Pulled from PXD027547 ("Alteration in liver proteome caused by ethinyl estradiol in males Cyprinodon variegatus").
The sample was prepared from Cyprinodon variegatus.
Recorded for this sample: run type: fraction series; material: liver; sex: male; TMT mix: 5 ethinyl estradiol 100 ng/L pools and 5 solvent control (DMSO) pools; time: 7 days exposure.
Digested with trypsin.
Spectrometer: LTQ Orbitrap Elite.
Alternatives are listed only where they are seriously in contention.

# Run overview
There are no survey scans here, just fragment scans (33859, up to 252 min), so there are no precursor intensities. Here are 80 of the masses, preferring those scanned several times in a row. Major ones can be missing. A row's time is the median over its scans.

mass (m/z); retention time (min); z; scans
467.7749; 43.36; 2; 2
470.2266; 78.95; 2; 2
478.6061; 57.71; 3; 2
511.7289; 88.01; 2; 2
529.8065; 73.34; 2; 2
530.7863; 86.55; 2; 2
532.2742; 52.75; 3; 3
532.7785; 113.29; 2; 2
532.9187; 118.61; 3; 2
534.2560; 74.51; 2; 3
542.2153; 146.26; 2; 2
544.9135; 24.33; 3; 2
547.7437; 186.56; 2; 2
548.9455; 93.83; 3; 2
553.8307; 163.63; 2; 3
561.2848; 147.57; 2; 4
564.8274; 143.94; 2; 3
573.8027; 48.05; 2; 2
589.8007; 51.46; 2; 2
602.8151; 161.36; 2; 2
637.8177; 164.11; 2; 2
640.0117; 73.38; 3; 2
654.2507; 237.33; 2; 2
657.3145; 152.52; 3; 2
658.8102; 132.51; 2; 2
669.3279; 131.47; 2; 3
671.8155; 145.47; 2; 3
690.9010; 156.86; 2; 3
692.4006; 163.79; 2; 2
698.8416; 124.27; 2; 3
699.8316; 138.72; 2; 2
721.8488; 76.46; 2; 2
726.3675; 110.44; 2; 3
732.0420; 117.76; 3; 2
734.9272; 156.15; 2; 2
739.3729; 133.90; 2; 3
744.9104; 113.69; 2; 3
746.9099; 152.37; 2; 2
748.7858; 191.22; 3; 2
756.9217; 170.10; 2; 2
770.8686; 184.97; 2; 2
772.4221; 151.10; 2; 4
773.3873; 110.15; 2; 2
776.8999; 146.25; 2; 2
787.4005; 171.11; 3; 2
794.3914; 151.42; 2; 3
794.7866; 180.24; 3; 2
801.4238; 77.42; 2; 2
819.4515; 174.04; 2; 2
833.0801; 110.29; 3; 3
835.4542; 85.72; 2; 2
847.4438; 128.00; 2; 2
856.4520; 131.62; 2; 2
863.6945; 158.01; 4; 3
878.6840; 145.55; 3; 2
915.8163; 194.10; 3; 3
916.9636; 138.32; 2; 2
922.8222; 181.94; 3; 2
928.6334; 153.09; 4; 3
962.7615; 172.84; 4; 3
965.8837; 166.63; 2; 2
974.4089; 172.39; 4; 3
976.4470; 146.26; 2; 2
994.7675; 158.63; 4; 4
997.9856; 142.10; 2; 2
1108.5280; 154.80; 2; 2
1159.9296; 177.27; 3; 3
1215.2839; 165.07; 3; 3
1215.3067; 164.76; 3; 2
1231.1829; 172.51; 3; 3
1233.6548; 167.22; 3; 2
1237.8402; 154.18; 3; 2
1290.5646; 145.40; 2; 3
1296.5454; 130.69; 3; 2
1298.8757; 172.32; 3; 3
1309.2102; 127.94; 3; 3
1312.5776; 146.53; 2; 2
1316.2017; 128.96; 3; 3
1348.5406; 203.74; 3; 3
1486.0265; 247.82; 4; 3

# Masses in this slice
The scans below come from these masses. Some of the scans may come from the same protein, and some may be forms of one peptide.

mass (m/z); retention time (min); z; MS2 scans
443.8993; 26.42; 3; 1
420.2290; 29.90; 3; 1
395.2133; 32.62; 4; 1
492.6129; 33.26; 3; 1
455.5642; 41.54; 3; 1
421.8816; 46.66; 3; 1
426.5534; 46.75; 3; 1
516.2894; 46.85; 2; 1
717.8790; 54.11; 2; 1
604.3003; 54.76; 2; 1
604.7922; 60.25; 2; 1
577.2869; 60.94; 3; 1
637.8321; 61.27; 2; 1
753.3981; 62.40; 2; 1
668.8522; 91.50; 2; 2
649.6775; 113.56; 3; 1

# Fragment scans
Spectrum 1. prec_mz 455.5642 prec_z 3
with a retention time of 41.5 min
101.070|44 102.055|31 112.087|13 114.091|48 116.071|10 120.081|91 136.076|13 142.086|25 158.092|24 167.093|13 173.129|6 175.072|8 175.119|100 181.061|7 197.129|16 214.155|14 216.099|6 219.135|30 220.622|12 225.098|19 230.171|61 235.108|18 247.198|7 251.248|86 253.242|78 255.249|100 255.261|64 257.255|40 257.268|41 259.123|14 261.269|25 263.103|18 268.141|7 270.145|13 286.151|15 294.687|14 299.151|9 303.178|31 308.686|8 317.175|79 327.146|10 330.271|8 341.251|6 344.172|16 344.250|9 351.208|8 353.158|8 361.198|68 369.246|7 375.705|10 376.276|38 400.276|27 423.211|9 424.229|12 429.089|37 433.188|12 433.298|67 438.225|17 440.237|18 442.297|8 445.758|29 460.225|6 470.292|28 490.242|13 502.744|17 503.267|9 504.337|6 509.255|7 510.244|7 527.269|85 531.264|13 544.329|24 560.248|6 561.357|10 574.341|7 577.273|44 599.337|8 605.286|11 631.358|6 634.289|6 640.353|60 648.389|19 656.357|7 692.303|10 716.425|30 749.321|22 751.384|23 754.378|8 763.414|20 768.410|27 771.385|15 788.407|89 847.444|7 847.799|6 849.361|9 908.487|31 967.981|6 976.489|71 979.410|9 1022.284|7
Peak labels:
102.055  imm(E)
112.087  imm(R-NH3)
158.092  y1-NH3
175.119  y1
230.171  tag ion
308.686  b3 2+
344.172  y2-NH3
361.198  y2
438.225  b6 2+
470.292  b2-NH3
490.242  y3
502.744  b7 2+
560.248  y4-NH3
577.273  y4
599.337  b3-NH3
656.357  b4-NH3
692.303  y5
749.321  y6
771.385  b5-NH3
788.407  b5
979.410  y8
Rank 1: [+229.1629]-RTEGDSEWR (prob. 99%)
Source protein: Eukaryotic translation initiation factor 3 subunit A (EIF3A, A0A3Q2CF84)

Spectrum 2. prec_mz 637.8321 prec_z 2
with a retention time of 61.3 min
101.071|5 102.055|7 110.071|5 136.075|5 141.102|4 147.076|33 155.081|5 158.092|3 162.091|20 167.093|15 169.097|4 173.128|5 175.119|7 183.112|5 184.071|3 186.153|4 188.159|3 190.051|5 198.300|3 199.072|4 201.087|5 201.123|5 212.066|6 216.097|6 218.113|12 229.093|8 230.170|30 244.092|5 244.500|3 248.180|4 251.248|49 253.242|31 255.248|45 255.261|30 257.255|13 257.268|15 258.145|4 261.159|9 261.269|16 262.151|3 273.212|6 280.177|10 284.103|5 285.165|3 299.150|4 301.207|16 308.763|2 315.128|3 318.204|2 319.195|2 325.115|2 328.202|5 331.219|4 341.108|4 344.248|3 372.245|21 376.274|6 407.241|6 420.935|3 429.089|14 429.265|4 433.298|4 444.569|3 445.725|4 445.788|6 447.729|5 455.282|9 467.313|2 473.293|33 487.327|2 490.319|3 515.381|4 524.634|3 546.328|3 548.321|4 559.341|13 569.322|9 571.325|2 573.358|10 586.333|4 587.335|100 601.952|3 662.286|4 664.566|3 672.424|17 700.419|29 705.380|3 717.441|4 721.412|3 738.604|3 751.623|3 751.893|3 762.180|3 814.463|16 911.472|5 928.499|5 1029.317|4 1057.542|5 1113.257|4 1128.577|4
Peak labels:
101.071  imm(Q)
102.055  imm(E)
147.076  y1
201.087  y2-NH3
218.113  y2
230.170  tag ion
273.212  a1
301.207  b1
315.128  int. NEA
344.248  a2
372.245  b2
455.282  b3-H2O
473.293  b3
559.341  a4
569.322  b4-H2O
587.335  b4
672.424  a5
700.419  b5
814.463  b6
911.472  b7-NH3
928.499  b7
1057.542  b8
1128.577  b9
Rank 1: [+229.1629]-AATNINNEAQ (prob. 99%)
Source protein: Amine oxidase (A0A3Q2EIN7)

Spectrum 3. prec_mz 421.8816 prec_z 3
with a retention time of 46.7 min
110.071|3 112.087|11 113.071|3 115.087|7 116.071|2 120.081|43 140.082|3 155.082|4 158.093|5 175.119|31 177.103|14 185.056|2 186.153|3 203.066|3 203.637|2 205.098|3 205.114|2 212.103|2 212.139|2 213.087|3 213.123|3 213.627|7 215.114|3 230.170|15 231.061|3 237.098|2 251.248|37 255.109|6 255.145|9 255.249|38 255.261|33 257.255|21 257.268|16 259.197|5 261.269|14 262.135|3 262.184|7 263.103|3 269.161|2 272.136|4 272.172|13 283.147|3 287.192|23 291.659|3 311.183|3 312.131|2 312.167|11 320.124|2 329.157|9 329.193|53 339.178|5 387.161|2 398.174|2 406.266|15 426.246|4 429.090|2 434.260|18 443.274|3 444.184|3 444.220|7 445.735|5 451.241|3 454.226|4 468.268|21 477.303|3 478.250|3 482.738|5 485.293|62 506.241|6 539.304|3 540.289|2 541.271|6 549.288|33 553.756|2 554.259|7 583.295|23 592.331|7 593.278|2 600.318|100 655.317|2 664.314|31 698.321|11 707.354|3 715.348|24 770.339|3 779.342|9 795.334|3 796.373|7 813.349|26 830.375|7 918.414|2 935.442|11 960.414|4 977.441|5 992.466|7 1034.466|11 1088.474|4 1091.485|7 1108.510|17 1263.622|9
Peak labels:
112.087  imm(R-NH3)
120.081  imm(F)
155.082  int. GP
158.093  y1-NH3
175.119  y1
203.066  int. DD-CO
230.170  tag ion
231.061  int. DD
255.145  y2-NH3
259.197  a1
263.103  int. FD
272.136  int. DR
272.172  y2
287.192  b1
291.659  y5-H2O 2+
311.183  y3-H2O
312.167  y3-NH3
329.157  int. DRG
329.193  y3
387.161  int. DDR
406.266  a2
434.260  b2
444.184  int. DDRG
468.268  y4-NH3
485.293  y4
549.288  b3
583.295  y5-NH3
600.318  y5
664.314  b4
698.321  y6-NH3
715.348  y6
779.342  b5
813.349  y7-NH3
830.375  y7
918.414  b6-NH3
935.442  b6
960.414  y8-NH3
977.441  y8
992.466  b7
1263.622  prec
Rank 1: [+229.1629]-GFDDDRGPR (prob. 99%)
Source protein: Eukaryotic translation initiation factor 3 subunit A (EIF3A, A0A3Q2CF84)

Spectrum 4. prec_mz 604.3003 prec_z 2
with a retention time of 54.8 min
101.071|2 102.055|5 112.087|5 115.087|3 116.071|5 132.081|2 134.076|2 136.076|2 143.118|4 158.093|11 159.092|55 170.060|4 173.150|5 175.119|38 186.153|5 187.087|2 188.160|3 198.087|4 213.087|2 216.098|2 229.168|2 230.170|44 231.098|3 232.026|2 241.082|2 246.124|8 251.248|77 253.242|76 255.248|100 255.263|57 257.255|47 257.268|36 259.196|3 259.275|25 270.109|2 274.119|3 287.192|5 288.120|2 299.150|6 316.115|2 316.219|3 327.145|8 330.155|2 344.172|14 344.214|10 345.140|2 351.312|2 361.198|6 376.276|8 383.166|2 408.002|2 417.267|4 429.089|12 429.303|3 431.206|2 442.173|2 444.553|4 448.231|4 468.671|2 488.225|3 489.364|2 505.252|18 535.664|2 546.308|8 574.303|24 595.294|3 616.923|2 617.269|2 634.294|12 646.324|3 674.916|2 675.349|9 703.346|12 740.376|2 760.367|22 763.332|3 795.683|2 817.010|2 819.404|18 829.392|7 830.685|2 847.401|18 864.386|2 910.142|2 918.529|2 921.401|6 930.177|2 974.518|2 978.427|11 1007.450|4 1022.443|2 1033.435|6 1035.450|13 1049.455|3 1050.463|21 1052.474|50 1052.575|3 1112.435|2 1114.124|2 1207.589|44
Peak labels:
102.055  imm(E)
112.087  imm(R-NH3)
158.093  y1-NH3
159.092  imm(W)
175.119  y1
230.170  tag ion
259.196  a1
270.109  int. GTE-H2O
287.192  b1
288.120  int. GTE
316.115  int. EEG
316.219  a2
344.172  y2-NH3
344.214  b2
361.198  y2
417.267  a3
431.206  y3-NH3
448.231  y3
488.225  y4-NH3
505.252  y4
546.308  a4
574.303  b4
595.294  prec-H2O 2+
617.269  y5-NH3
634.294  y5
675.349  a5
703.346  b5
760.367  b6
763.332  y6
819.404  a7
829.392  b7-H2O
847.401  b7
864.386  y7
921.401  y8
1207.589  prec
Rank 1: [+229.1629]-GGTEEGSWR (prob. 99%)
Source protein: Eukaryotic translation initiation factor 3 subunit A (EIF3A, A0A3Q2CF84)

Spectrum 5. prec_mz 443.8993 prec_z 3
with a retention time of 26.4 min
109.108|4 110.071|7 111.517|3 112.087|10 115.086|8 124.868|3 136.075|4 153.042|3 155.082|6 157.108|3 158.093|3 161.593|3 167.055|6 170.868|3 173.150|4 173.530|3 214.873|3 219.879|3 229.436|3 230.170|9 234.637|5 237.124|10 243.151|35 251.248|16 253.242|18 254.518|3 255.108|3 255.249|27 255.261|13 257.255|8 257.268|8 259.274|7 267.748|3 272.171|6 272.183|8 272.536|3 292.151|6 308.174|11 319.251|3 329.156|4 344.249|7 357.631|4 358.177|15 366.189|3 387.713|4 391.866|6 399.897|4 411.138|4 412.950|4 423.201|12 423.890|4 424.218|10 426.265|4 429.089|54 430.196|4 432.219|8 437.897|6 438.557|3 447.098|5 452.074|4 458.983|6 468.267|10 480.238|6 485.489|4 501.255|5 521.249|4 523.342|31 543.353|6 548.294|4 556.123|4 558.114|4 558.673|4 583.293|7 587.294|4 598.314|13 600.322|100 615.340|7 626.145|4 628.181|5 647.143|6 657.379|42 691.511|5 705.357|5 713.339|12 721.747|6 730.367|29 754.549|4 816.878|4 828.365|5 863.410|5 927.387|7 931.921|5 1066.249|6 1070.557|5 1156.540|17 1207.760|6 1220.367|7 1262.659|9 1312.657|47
Peak labels:
112.087  imm(R-NH3)
157.108  y1-H2O
158.093  y1-NH3
230.170  tag ion
234.637  y4-NH3 2+
243.151  y4 2+
272.171  y2
292.151  y5-NH3 2+
308.174  b4 2+
329.156  int. DRG
358.177  y6 2+
423.201  b6 2+
426.265  b2-NH3
437.897  prec-H2O 3+
468.267  y4-NH3
501.255  b7 2+
521.249  b8-NH3 2+
583.293  y5-NH3
598.314  b4-NH3
600.322  y5
615.340  b4
713.339  b5-NH3
730.367  b5
828.365  b6-NH3
927.387  y9-NH3
Rank 1: [+229.1629]-RGGDDDRGPR (prob. 99%)
Source protein: Eukaryotic translation initiation factor 3 subunit A (EIF3A, A0A3Q2CF84)

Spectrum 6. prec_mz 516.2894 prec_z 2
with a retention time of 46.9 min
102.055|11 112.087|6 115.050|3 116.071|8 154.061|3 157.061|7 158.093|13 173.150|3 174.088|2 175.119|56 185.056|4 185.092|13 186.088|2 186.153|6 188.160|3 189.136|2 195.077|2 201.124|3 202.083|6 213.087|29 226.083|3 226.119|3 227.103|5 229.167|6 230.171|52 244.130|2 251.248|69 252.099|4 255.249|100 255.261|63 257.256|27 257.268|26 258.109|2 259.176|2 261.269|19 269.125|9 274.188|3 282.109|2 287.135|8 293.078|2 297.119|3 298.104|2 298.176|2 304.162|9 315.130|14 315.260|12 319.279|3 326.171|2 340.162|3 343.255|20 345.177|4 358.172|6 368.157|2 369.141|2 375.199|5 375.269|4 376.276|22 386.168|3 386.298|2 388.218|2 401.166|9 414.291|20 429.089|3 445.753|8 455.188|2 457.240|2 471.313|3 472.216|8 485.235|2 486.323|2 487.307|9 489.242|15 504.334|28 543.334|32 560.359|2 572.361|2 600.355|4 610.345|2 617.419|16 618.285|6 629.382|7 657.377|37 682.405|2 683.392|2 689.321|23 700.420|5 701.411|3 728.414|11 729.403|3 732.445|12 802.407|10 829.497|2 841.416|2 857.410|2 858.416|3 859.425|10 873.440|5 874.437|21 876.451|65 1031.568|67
Peak labels:
102.055  imm(E)
112.087  imm(R-NH3)
158.093  y1-NH3
175.119  y1
230.171  tag ion
287.135  y2-NH3
297.119  int. AEN-H2O
304.162  y2
315.130  int. AEN
315.260  a1
343.255  b1
358.172  y3-NH3
375.199  y3
386.168  int. AENA
386.298  a2
414.291  b2
472.216  y4-NH3
489.242  y4
543.334  b3
618.285  y5
629.382  a4
657.377  b4
689.321  y6
700.420  a5
728.414  b5
1031.568  prec
Rank 1: [+229.1629]-LAENAER (prob. 90%)
Source protein: Ornithine aminotransferase (A0A3Q2EC45)

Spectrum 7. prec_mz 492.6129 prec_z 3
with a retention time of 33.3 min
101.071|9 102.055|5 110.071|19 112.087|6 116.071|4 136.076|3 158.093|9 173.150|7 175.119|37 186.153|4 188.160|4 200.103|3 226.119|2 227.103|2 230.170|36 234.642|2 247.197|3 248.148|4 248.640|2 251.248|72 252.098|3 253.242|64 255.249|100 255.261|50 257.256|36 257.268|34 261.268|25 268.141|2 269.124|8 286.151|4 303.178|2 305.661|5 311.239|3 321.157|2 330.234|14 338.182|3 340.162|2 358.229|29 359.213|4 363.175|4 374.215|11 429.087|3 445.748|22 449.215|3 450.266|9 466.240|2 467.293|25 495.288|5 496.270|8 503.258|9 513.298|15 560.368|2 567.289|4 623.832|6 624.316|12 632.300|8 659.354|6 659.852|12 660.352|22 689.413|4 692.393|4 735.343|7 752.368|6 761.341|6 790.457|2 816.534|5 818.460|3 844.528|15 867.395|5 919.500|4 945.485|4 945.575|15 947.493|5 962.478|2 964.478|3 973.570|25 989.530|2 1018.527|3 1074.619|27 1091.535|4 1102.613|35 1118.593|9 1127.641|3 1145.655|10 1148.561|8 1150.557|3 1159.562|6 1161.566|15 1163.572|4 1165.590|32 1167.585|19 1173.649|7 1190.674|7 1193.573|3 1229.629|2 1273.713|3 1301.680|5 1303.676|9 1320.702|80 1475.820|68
Peak labels:
101.071  imm(Q)
102.055  imm(E)
112.087  imm(R-NH3)
158.093  y1-NH3
175.119  y1
230.170  tag ion
286.151  y2-NH3
303.178  y2
330.234  a1
358.229  b1
374.215  y3
503.258  y4
632.300  y5
761.341  y6
816.534  a3
844.528  b3
945.575  a4
973.570  b4
1074.619  a5
1102.613  b5
1118.593  y7
1145.655  a6
1173.649  b6
1475.820  prec
Rank 1: [+229.1629]-QK[+229.1629]EEEAQR (prob. 99%)
Source protein: Eukaryotic translation initiation factor 3 subunit A (EIF3A, A0A3Q2CF84)

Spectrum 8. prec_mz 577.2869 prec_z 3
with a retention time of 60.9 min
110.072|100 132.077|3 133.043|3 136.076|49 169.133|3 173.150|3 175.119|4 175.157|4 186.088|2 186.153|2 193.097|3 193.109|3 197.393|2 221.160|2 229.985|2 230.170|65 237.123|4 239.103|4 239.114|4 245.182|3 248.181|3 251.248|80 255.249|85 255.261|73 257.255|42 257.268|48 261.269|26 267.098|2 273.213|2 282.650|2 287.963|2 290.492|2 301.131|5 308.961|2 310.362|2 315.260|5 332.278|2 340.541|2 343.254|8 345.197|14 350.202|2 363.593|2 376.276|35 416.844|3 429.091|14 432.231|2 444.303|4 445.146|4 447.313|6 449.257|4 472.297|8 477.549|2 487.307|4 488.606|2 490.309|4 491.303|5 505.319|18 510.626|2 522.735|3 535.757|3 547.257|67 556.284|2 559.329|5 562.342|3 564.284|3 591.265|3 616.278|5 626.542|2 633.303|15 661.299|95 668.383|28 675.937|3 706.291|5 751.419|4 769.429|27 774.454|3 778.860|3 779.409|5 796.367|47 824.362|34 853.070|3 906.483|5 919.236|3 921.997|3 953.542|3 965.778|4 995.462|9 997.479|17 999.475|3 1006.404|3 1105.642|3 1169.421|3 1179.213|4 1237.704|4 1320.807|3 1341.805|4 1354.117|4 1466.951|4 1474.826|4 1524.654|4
Peak labels:
110.072  imm(H)
136.076  imm(Y)
230.170  tag ion
345.197  b1
376.276  y1
432.231  b2
487.307  y2-H2O
505.319  y2
522.735  b7-H2O 2+
547.257  b3
633.303  a4
661.299  b4
668.383  y3
751.419  y4-H2O
769.429  y4
796.367  a5
824.362  b5
906.483  y5
Rank 1: [+229.1629]-DSDNYHTYEK[+229.1629] (prob. 99%)
Source protein: Endoplasmic reticulum protein 44 (A0A3Q2GFW5)

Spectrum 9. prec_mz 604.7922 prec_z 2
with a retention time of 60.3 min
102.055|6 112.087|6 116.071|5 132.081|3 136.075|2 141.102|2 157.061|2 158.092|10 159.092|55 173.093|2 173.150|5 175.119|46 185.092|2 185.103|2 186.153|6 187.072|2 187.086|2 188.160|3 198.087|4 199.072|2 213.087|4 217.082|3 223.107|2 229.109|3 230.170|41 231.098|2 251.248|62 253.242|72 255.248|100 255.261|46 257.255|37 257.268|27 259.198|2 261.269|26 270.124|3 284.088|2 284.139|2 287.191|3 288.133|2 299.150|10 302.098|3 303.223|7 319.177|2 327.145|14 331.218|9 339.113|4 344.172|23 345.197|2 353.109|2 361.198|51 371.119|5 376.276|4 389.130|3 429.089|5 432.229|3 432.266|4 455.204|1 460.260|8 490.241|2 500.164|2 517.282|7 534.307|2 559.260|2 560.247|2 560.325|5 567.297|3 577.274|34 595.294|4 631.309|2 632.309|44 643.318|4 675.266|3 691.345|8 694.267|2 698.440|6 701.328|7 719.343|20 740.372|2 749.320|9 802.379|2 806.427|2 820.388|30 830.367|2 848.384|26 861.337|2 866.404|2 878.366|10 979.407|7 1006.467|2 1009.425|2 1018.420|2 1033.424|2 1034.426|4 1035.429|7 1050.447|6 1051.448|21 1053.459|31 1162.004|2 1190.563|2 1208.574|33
Against scan 1, the neutral mass is about 156.10 Da lighter. The peaks in common include scan 1's y1, y2, y3, y4 and y6. Moved by the same mass: that scan's b5 to 632.309 (b4 here).
Peak labels:
102.055  imm(E)
112.087  imm(R-NH3)
158.092  y1-NH3
159.092  imm(W)
175.119  y1
230.170  tag ion
284.088  int. EGD-H2O
302.098  int. EGD
303.223  a1
331.218  b1
344.172  y2-NH3
361.198  y2
389.130  int. EGDS
432.266  a2
460.260  b2
490.241  y3
517.282  b3
559.260  y4-H2O
560.247  y4-NH3
577.274  y4
632.309  b4
691.345  a5
701.328  b5-H2O
719.343  b5
749.320  y6
820.388  a6
830.367  b6-H2O
848.384  b6
861.337  y7-NH3
878.366  y7
1208.574  prec
Rank 1: [+229.1629]-TEGDSEWR (prob. 95%)
Source protein: Eukaryotic translation initiation factor 3 subunit A (EIF3A, A0A3Q2CF84)

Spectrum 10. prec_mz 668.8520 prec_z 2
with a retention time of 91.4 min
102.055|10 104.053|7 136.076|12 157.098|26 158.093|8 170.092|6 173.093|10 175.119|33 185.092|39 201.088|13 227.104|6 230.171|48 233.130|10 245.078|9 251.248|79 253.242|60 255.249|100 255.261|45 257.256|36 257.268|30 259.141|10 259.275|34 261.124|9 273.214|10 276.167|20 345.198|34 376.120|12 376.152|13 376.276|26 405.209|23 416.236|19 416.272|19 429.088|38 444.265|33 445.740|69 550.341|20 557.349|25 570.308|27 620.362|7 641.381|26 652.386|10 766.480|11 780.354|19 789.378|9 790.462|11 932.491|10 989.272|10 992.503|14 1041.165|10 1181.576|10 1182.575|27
Peak labels:
102.055  imm(E)
136.076  imm(Y)
158.093  y1-NH3
175.119  y1
230.171  tag ion
259.141  y2-NH3
276.167  y2
345.198  b1
376.152  int. PYD
405.209  y3
416.272  a2
444.265  b2
557.349  b3
780.354  y6
932.491  b6
992.503  y8
Rank 1: [+229.1629]-DVLPYDETR (prob. 85%)
Source protein: protein-tyrosine-phosphatase (A0A3Q2DXY7)

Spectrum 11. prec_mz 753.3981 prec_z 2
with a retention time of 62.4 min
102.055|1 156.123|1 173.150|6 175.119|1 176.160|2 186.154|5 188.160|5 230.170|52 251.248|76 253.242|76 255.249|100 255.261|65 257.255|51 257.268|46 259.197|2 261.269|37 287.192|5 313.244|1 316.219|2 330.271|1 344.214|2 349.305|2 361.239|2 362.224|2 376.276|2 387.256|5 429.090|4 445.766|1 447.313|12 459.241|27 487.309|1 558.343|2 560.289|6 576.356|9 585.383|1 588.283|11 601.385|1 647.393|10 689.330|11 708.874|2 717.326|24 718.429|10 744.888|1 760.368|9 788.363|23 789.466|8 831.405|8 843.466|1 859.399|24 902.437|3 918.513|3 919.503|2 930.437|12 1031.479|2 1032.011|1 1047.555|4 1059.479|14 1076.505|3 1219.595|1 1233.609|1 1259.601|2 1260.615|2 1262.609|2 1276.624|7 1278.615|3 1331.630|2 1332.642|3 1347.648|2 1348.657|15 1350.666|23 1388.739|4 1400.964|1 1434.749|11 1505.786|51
Peak labels:
102.055  imm(E)
230.170  tag ion
259.197  a1
287.192  b1
316.219  a2
344.214  b2
447.313  y2
459.241  b3
558.343  y3-H2O
560.289  a4
576.356  y3
588.283  b4
647.393  y4
689.330  a5
708.874  b10 2+
717.326  b5
718.429  y5
744.888  prec-NH3 2+
760.368  a6
788.363  b6
789.466  y6
831.405  a7
859.399  b7
902.437  a8
918.513  y7
930.437  b8
1031.479  a9
1047.555  y8
1059.479  b9
1219.595  y10
1505.786  prec
Rank 1: [+229.1629]-GGDEEAAAEK[+229.1629]A (prob. 99%)
Source protein: 40S ribosomal protein S25 (A0A3Q2DZU3)

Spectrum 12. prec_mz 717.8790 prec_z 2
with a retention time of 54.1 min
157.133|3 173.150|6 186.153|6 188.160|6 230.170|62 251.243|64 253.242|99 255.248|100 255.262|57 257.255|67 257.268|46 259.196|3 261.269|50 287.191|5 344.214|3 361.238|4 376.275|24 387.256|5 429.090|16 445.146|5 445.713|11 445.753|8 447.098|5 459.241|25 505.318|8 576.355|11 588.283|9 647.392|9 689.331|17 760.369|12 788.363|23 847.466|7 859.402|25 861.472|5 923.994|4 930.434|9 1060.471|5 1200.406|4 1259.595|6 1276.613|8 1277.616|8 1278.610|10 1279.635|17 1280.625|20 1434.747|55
Compared with scan 11, the neutral mass is about 71.04 Da lighter. The peaks in common include that scan's b1, b2, b3, b4, b6, b7 and b8. Moved by the same mass: that scan's y2 to 376.275 (y1 here), y3 to 505.318 (y2 here), y4 to 576.355 (y3 here), y5 to 647.392 (y4 here), y7 to 847.466 (y6 here).
Peak labels:
230.170  tag ion
259.196  a1
287.191  b1
344.214  b2
376.275  y1
459.241  b3
505.318  y2
576.355  y3
588.283  b4
647.392  y4
760.369  a6
788.363  b6
847.466  y6
859.402  b7
930.434  b8
1434.747  prec
Rank 1: [+229.1629]-GGDEEAAAEK[+229.1629] (prob. 99%)
Source protein: 40S ribosomal protein S25 (A0A3Q2DZU3)

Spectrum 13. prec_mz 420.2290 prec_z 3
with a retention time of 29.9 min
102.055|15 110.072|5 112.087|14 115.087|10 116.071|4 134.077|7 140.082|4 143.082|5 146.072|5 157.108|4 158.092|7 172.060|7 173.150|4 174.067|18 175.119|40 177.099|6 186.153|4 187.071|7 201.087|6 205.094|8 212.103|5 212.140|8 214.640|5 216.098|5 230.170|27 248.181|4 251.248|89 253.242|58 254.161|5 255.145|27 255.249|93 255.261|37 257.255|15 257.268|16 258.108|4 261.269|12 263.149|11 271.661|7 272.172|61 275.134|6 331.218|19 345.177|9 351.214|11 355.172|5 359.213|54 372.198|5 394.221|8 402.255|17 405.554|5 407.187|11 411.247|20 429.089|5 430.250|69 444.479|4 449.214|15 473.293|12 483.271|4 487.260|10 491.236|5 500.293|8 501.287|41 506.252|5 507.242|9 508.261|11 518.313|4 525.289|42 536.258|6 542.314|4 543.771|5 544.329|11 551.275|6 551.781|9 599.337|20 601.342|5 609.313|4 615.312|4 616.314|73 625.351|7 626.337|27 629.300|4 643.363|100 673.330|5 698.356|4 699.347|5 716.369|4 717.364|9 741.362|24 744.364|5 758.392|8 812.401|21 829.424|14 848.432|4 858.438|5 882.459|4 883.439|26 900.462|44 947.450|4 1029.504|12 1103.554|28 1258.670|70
Peak labels:
102.055  imm(E)
112.087  imm(R-NH3)
115.087  int. AA-CO
143.082  int. AA
157.108  y1-H2O
158.092  y1-NH3
175.119  y1
187.071  int. AD
214.640  y3 2+
216.098  int. TN
230.170  tag ion
254.161  y2-H2O
255.145  y2-NH3
258.108  int. AAD
263.149  y4-NH3 2+
271.661  y4 2+
272.172  y2
331.218  a1
359.213  b1
372.198  int. TNR
402.255  a2
411.247  y3-NH3
430.250  b2
473.293  a3
501.287  b3
525.289  y4-NH3
542.314  y4
616.314  b4
625.351  y5-H2O
626.337  y5-NH3
643.363  y5
699.347  b5-H2O
717.364  b5
741.362  y6-NH3
758.392  y6
812.401  y7-NH3
829.424  y7
882.459  y8-H2O
883.439  y8-NH3
900.462  y8
1258.670  prec
Rank 1: [+229.1629]-EAADTNRPR (prob. 99%)
Source protein: Acidic mammalian chitinase (A0A3Q2GB41)

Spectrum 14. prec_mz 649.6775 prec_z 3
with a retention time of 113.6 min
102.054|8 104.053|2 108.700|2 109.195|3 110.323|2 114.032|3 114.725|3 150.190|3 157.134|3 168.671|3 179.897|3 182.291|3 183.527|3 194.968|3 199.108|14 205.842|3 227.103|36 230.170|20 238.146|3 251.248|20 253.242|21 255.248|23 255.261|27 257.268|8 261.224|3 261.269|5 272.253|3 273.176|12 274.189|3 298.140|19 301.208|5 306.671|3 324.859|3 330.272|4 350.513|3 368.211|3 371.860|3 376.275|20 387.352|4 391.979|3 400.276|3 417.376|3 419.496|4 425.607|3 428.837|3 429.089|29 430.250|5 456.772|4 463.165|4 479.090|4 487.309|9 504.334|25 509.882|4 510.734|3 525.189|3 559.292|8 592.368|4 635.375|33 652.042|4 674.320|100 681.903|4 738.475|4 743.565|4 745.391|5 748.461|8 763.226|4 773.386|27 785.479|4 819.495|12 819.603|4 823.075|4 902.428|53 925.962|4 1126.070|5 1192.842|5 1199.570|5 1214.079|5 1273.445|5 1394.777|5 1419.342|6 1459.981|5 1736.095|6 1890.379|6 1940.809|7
Peak labels:
102.054  imm(E)
104.053  imm(M)
199.108  int. EP-CO
227.103  int. EP
230.170  tag ion
298.140  int. PEA
301.208  b1
376.275  y1
430.250  b2
487.309  y2-NH3
504.334  y2
559.292  b3
635.375  y3
674.320  b4
745.391  a5
748.461  y4
773.386  b5
819.495  y5
902.428  b6
1199.570  b9
Rank 1: [+229.1629]-AEEDVEPEAIMQK[+229.1629] (prob. 99%)
Source protein: Drebrin-like b (A0A3Q2EGE7)

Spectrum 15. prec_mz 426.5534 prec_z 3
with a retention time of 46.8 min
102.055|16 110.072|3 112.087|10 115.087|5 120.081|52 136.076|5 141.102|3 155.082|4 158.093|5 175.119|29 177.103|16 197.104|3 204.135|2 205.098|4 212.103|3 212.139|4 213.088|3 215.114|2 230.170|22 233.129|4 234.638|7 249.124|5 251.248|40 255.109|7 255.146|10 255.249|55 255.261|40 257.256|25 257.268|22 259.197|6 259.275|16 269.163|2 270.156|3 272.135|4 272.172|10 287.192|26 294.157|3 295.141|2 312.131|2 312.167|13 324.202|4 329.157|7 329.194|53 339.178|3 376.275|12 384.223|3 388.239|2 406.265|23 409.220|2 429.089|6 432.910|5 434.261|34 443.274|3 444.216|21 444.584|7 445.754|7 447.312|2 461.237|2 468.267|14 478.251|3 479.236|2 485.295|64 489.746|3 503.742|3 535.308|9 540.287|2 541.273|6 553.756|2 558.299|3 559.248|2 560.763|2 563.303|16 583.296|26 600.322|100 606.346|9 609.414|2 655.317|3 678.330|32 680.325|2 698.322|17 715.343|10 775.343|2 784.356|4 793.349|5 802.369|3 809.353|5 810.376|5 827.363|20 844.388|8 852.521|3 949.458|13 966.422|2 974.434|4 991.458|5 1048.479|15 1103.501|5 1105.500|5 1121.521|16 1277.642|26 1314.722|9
Peak labels:
102.055  imm(E)
112.087  imm(R-NH3)
120.081  imm(F)
155.082  int. GP
158.093  y1-NH3
175.119  y1
230.170  tag ion
234.638  y4-NH3 2+
255.146  y2-NH3
259.197  a1
272.135  int. DR
272.172  y2
287.192  b1
312.167  y3-NH3
329.157  int. DRG
329.194  y3
406.265  a2
434.261  b2
468.267  y4-NH3
485.295  y4
503.742  b7 2+
535.308  a3
563.303  b3
583.296  y5-NH3
600.322  y5
678.330  b4
698.322  y6-NH3
715.343  y6
775.343  b5-H2O
827.363  y7-NH3
844.388  y7
949.458  b6
974.434  y8-NH3
991.458  y8
1277.642  prec
Rank 1: [+229.1629]-GFEDDRGPR (prob. 99%)
Source protein: Eukaryotic translation initiation factor 3 subunit A (EIF3A, A0A3Q2CF84)

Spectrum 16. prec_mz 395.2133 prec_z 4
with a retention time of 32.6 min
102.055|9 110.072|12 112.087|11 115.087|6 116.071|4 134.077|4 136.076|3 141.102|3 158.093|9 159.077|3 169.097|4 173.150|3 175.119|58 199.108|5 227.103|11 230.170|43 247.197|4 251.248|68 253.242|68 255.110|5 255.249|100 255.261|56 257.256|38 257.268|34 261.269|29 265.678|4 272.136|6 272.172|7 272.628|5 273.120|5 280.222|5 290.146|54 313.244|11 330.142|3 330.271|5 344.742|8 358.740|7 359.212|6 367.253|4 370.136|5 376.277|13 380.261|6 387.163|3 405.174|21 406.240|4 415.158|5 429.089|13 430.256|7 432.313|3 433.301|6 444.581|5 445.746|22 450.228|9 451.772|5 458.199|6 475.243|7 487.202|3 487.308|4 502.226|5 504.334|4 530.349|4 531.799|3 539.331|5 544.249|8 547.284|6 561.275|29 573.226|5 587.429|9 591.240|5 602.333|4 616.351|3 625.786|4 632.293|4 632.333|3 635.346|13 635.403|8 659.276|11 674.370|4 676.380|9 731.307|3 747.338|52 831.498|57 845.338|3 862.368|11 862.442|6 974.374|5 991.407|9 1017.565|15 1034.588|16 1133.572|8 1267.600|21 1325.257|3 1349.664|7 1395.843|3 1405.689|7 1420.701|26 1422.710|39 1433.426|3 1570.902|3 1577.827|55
Peak labels:
102.055  imm(E)
112.087  imm(R-NH3)
158.093  y1-NH3
175.119  y1
230.170  tag ion
272.136  y2-H2O
272.628  y4-NH3 2+
273.120  y2-NH3
290.146  y2
330.142  y5-NH3 2+
358.740  b2 2+
387.163  y3-H2O
405.174  y3
451.772  b4 2+
458.199  int. DADR
487.202  y8-H2O 2+
544.249  y4-NH3
561.275  y4
587.429  b1
659.276  y5-NH3
747.338  y6
831.498  b3
845.338  y7-NH3
862.368  y7
974.374  y8-NH3
991.407  y8
1017.565  b5
1577.827  prec
Rank 1: [+229.1629]-K[+229.1629]EDADRDDR (prob. 99%)
Source protein: Eukaryotic translation initiation factor 3 subunit A (EIF3A, A0A3Q2CF84)

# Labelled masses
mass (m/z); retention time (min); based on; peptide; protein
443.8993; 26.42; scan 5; [+229.1629]-RGGDDDRGPR; EIF3A
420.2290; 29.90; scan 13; [+229.1629]-EAADTNRPR; Acidic mammalian chitinase (A0A3Q2GB41)
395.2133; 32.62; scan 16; [+229.1629]-K[+229.1629]EDADRDDR; EIF3A
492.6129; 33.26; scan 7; [+229.1629]-QK[+229.1629]EEEAQR; EIF3A
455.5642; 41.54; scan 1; [+229.1629]-RTEGDSEWR; EIF3A
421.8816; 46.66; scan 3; [+229.1629]-GFDDDRGPR; EIF3A
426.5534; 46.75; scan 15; [+229.1629]-GFEDDRGPR; EIF3A
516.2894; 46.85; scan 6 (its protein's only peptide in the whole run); [+229.1629]-LAENAER; Ornithine aminotransferase (A0A3Q2EC45) (rests on one peptide)
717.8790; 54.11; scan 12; [+229.1629]-GGDEEAAAEK[+229.1629]; 40S ribosomal protein S25 (A0A3Q2DZU3)
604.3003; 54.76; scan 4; [+229.1629]-GGTEEGSWR; EIF3A
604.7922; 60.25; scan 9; [+229.1629]-TEGDSEWR; EIF3A
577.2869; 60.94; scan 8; [+229.1629]-DSDNYHTYEK[+229.1629]; Endoplasmic reticulum protein 44 (A0A3Q2GFW5)
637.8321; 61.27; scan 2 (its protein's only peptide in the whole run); [+229.1629]-AATNINNEAQ; Amine oxidase (A0A3Q2EIN7) (rests on one peptide)
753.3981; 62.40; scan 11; [+229.1629]-GGDEEAAAEK[+229.1629]A; 40S ribosomal protein S25 (A0A3Q2DZU3)
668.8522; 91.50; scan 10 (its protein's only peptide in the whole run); [+229.1629]-DVLPYDETR; protein-tyrosine-phosphatase (A0A3Q2DXY7) (rests on one peptide)
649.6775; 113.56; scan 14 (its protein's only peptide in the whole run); [+229.1629]-AEEDVEPEAIMQK[+229.1629]; Drebrin-like b (A0A3Q2EGE7) (rests on one peptide)

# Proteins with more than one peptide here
- Scans 1, 3, 4, 5, 7, 9, 15 and 16: 8 peptides of Eukaryotic translation initiation factor 3 subunit A (EIF3A, A0A3Q2CF84). These scans cover residues 805-812, 855-863, 905-913, 944-953, 985-993, 1103-1111 and 1115-1123 of its 1201 residues.
- Scans 11 and 12: 2 peptides of 40S ribosomal protein S25 (A0A3Q2DZU3). These scans cover residues 113-123 of its 123 residues.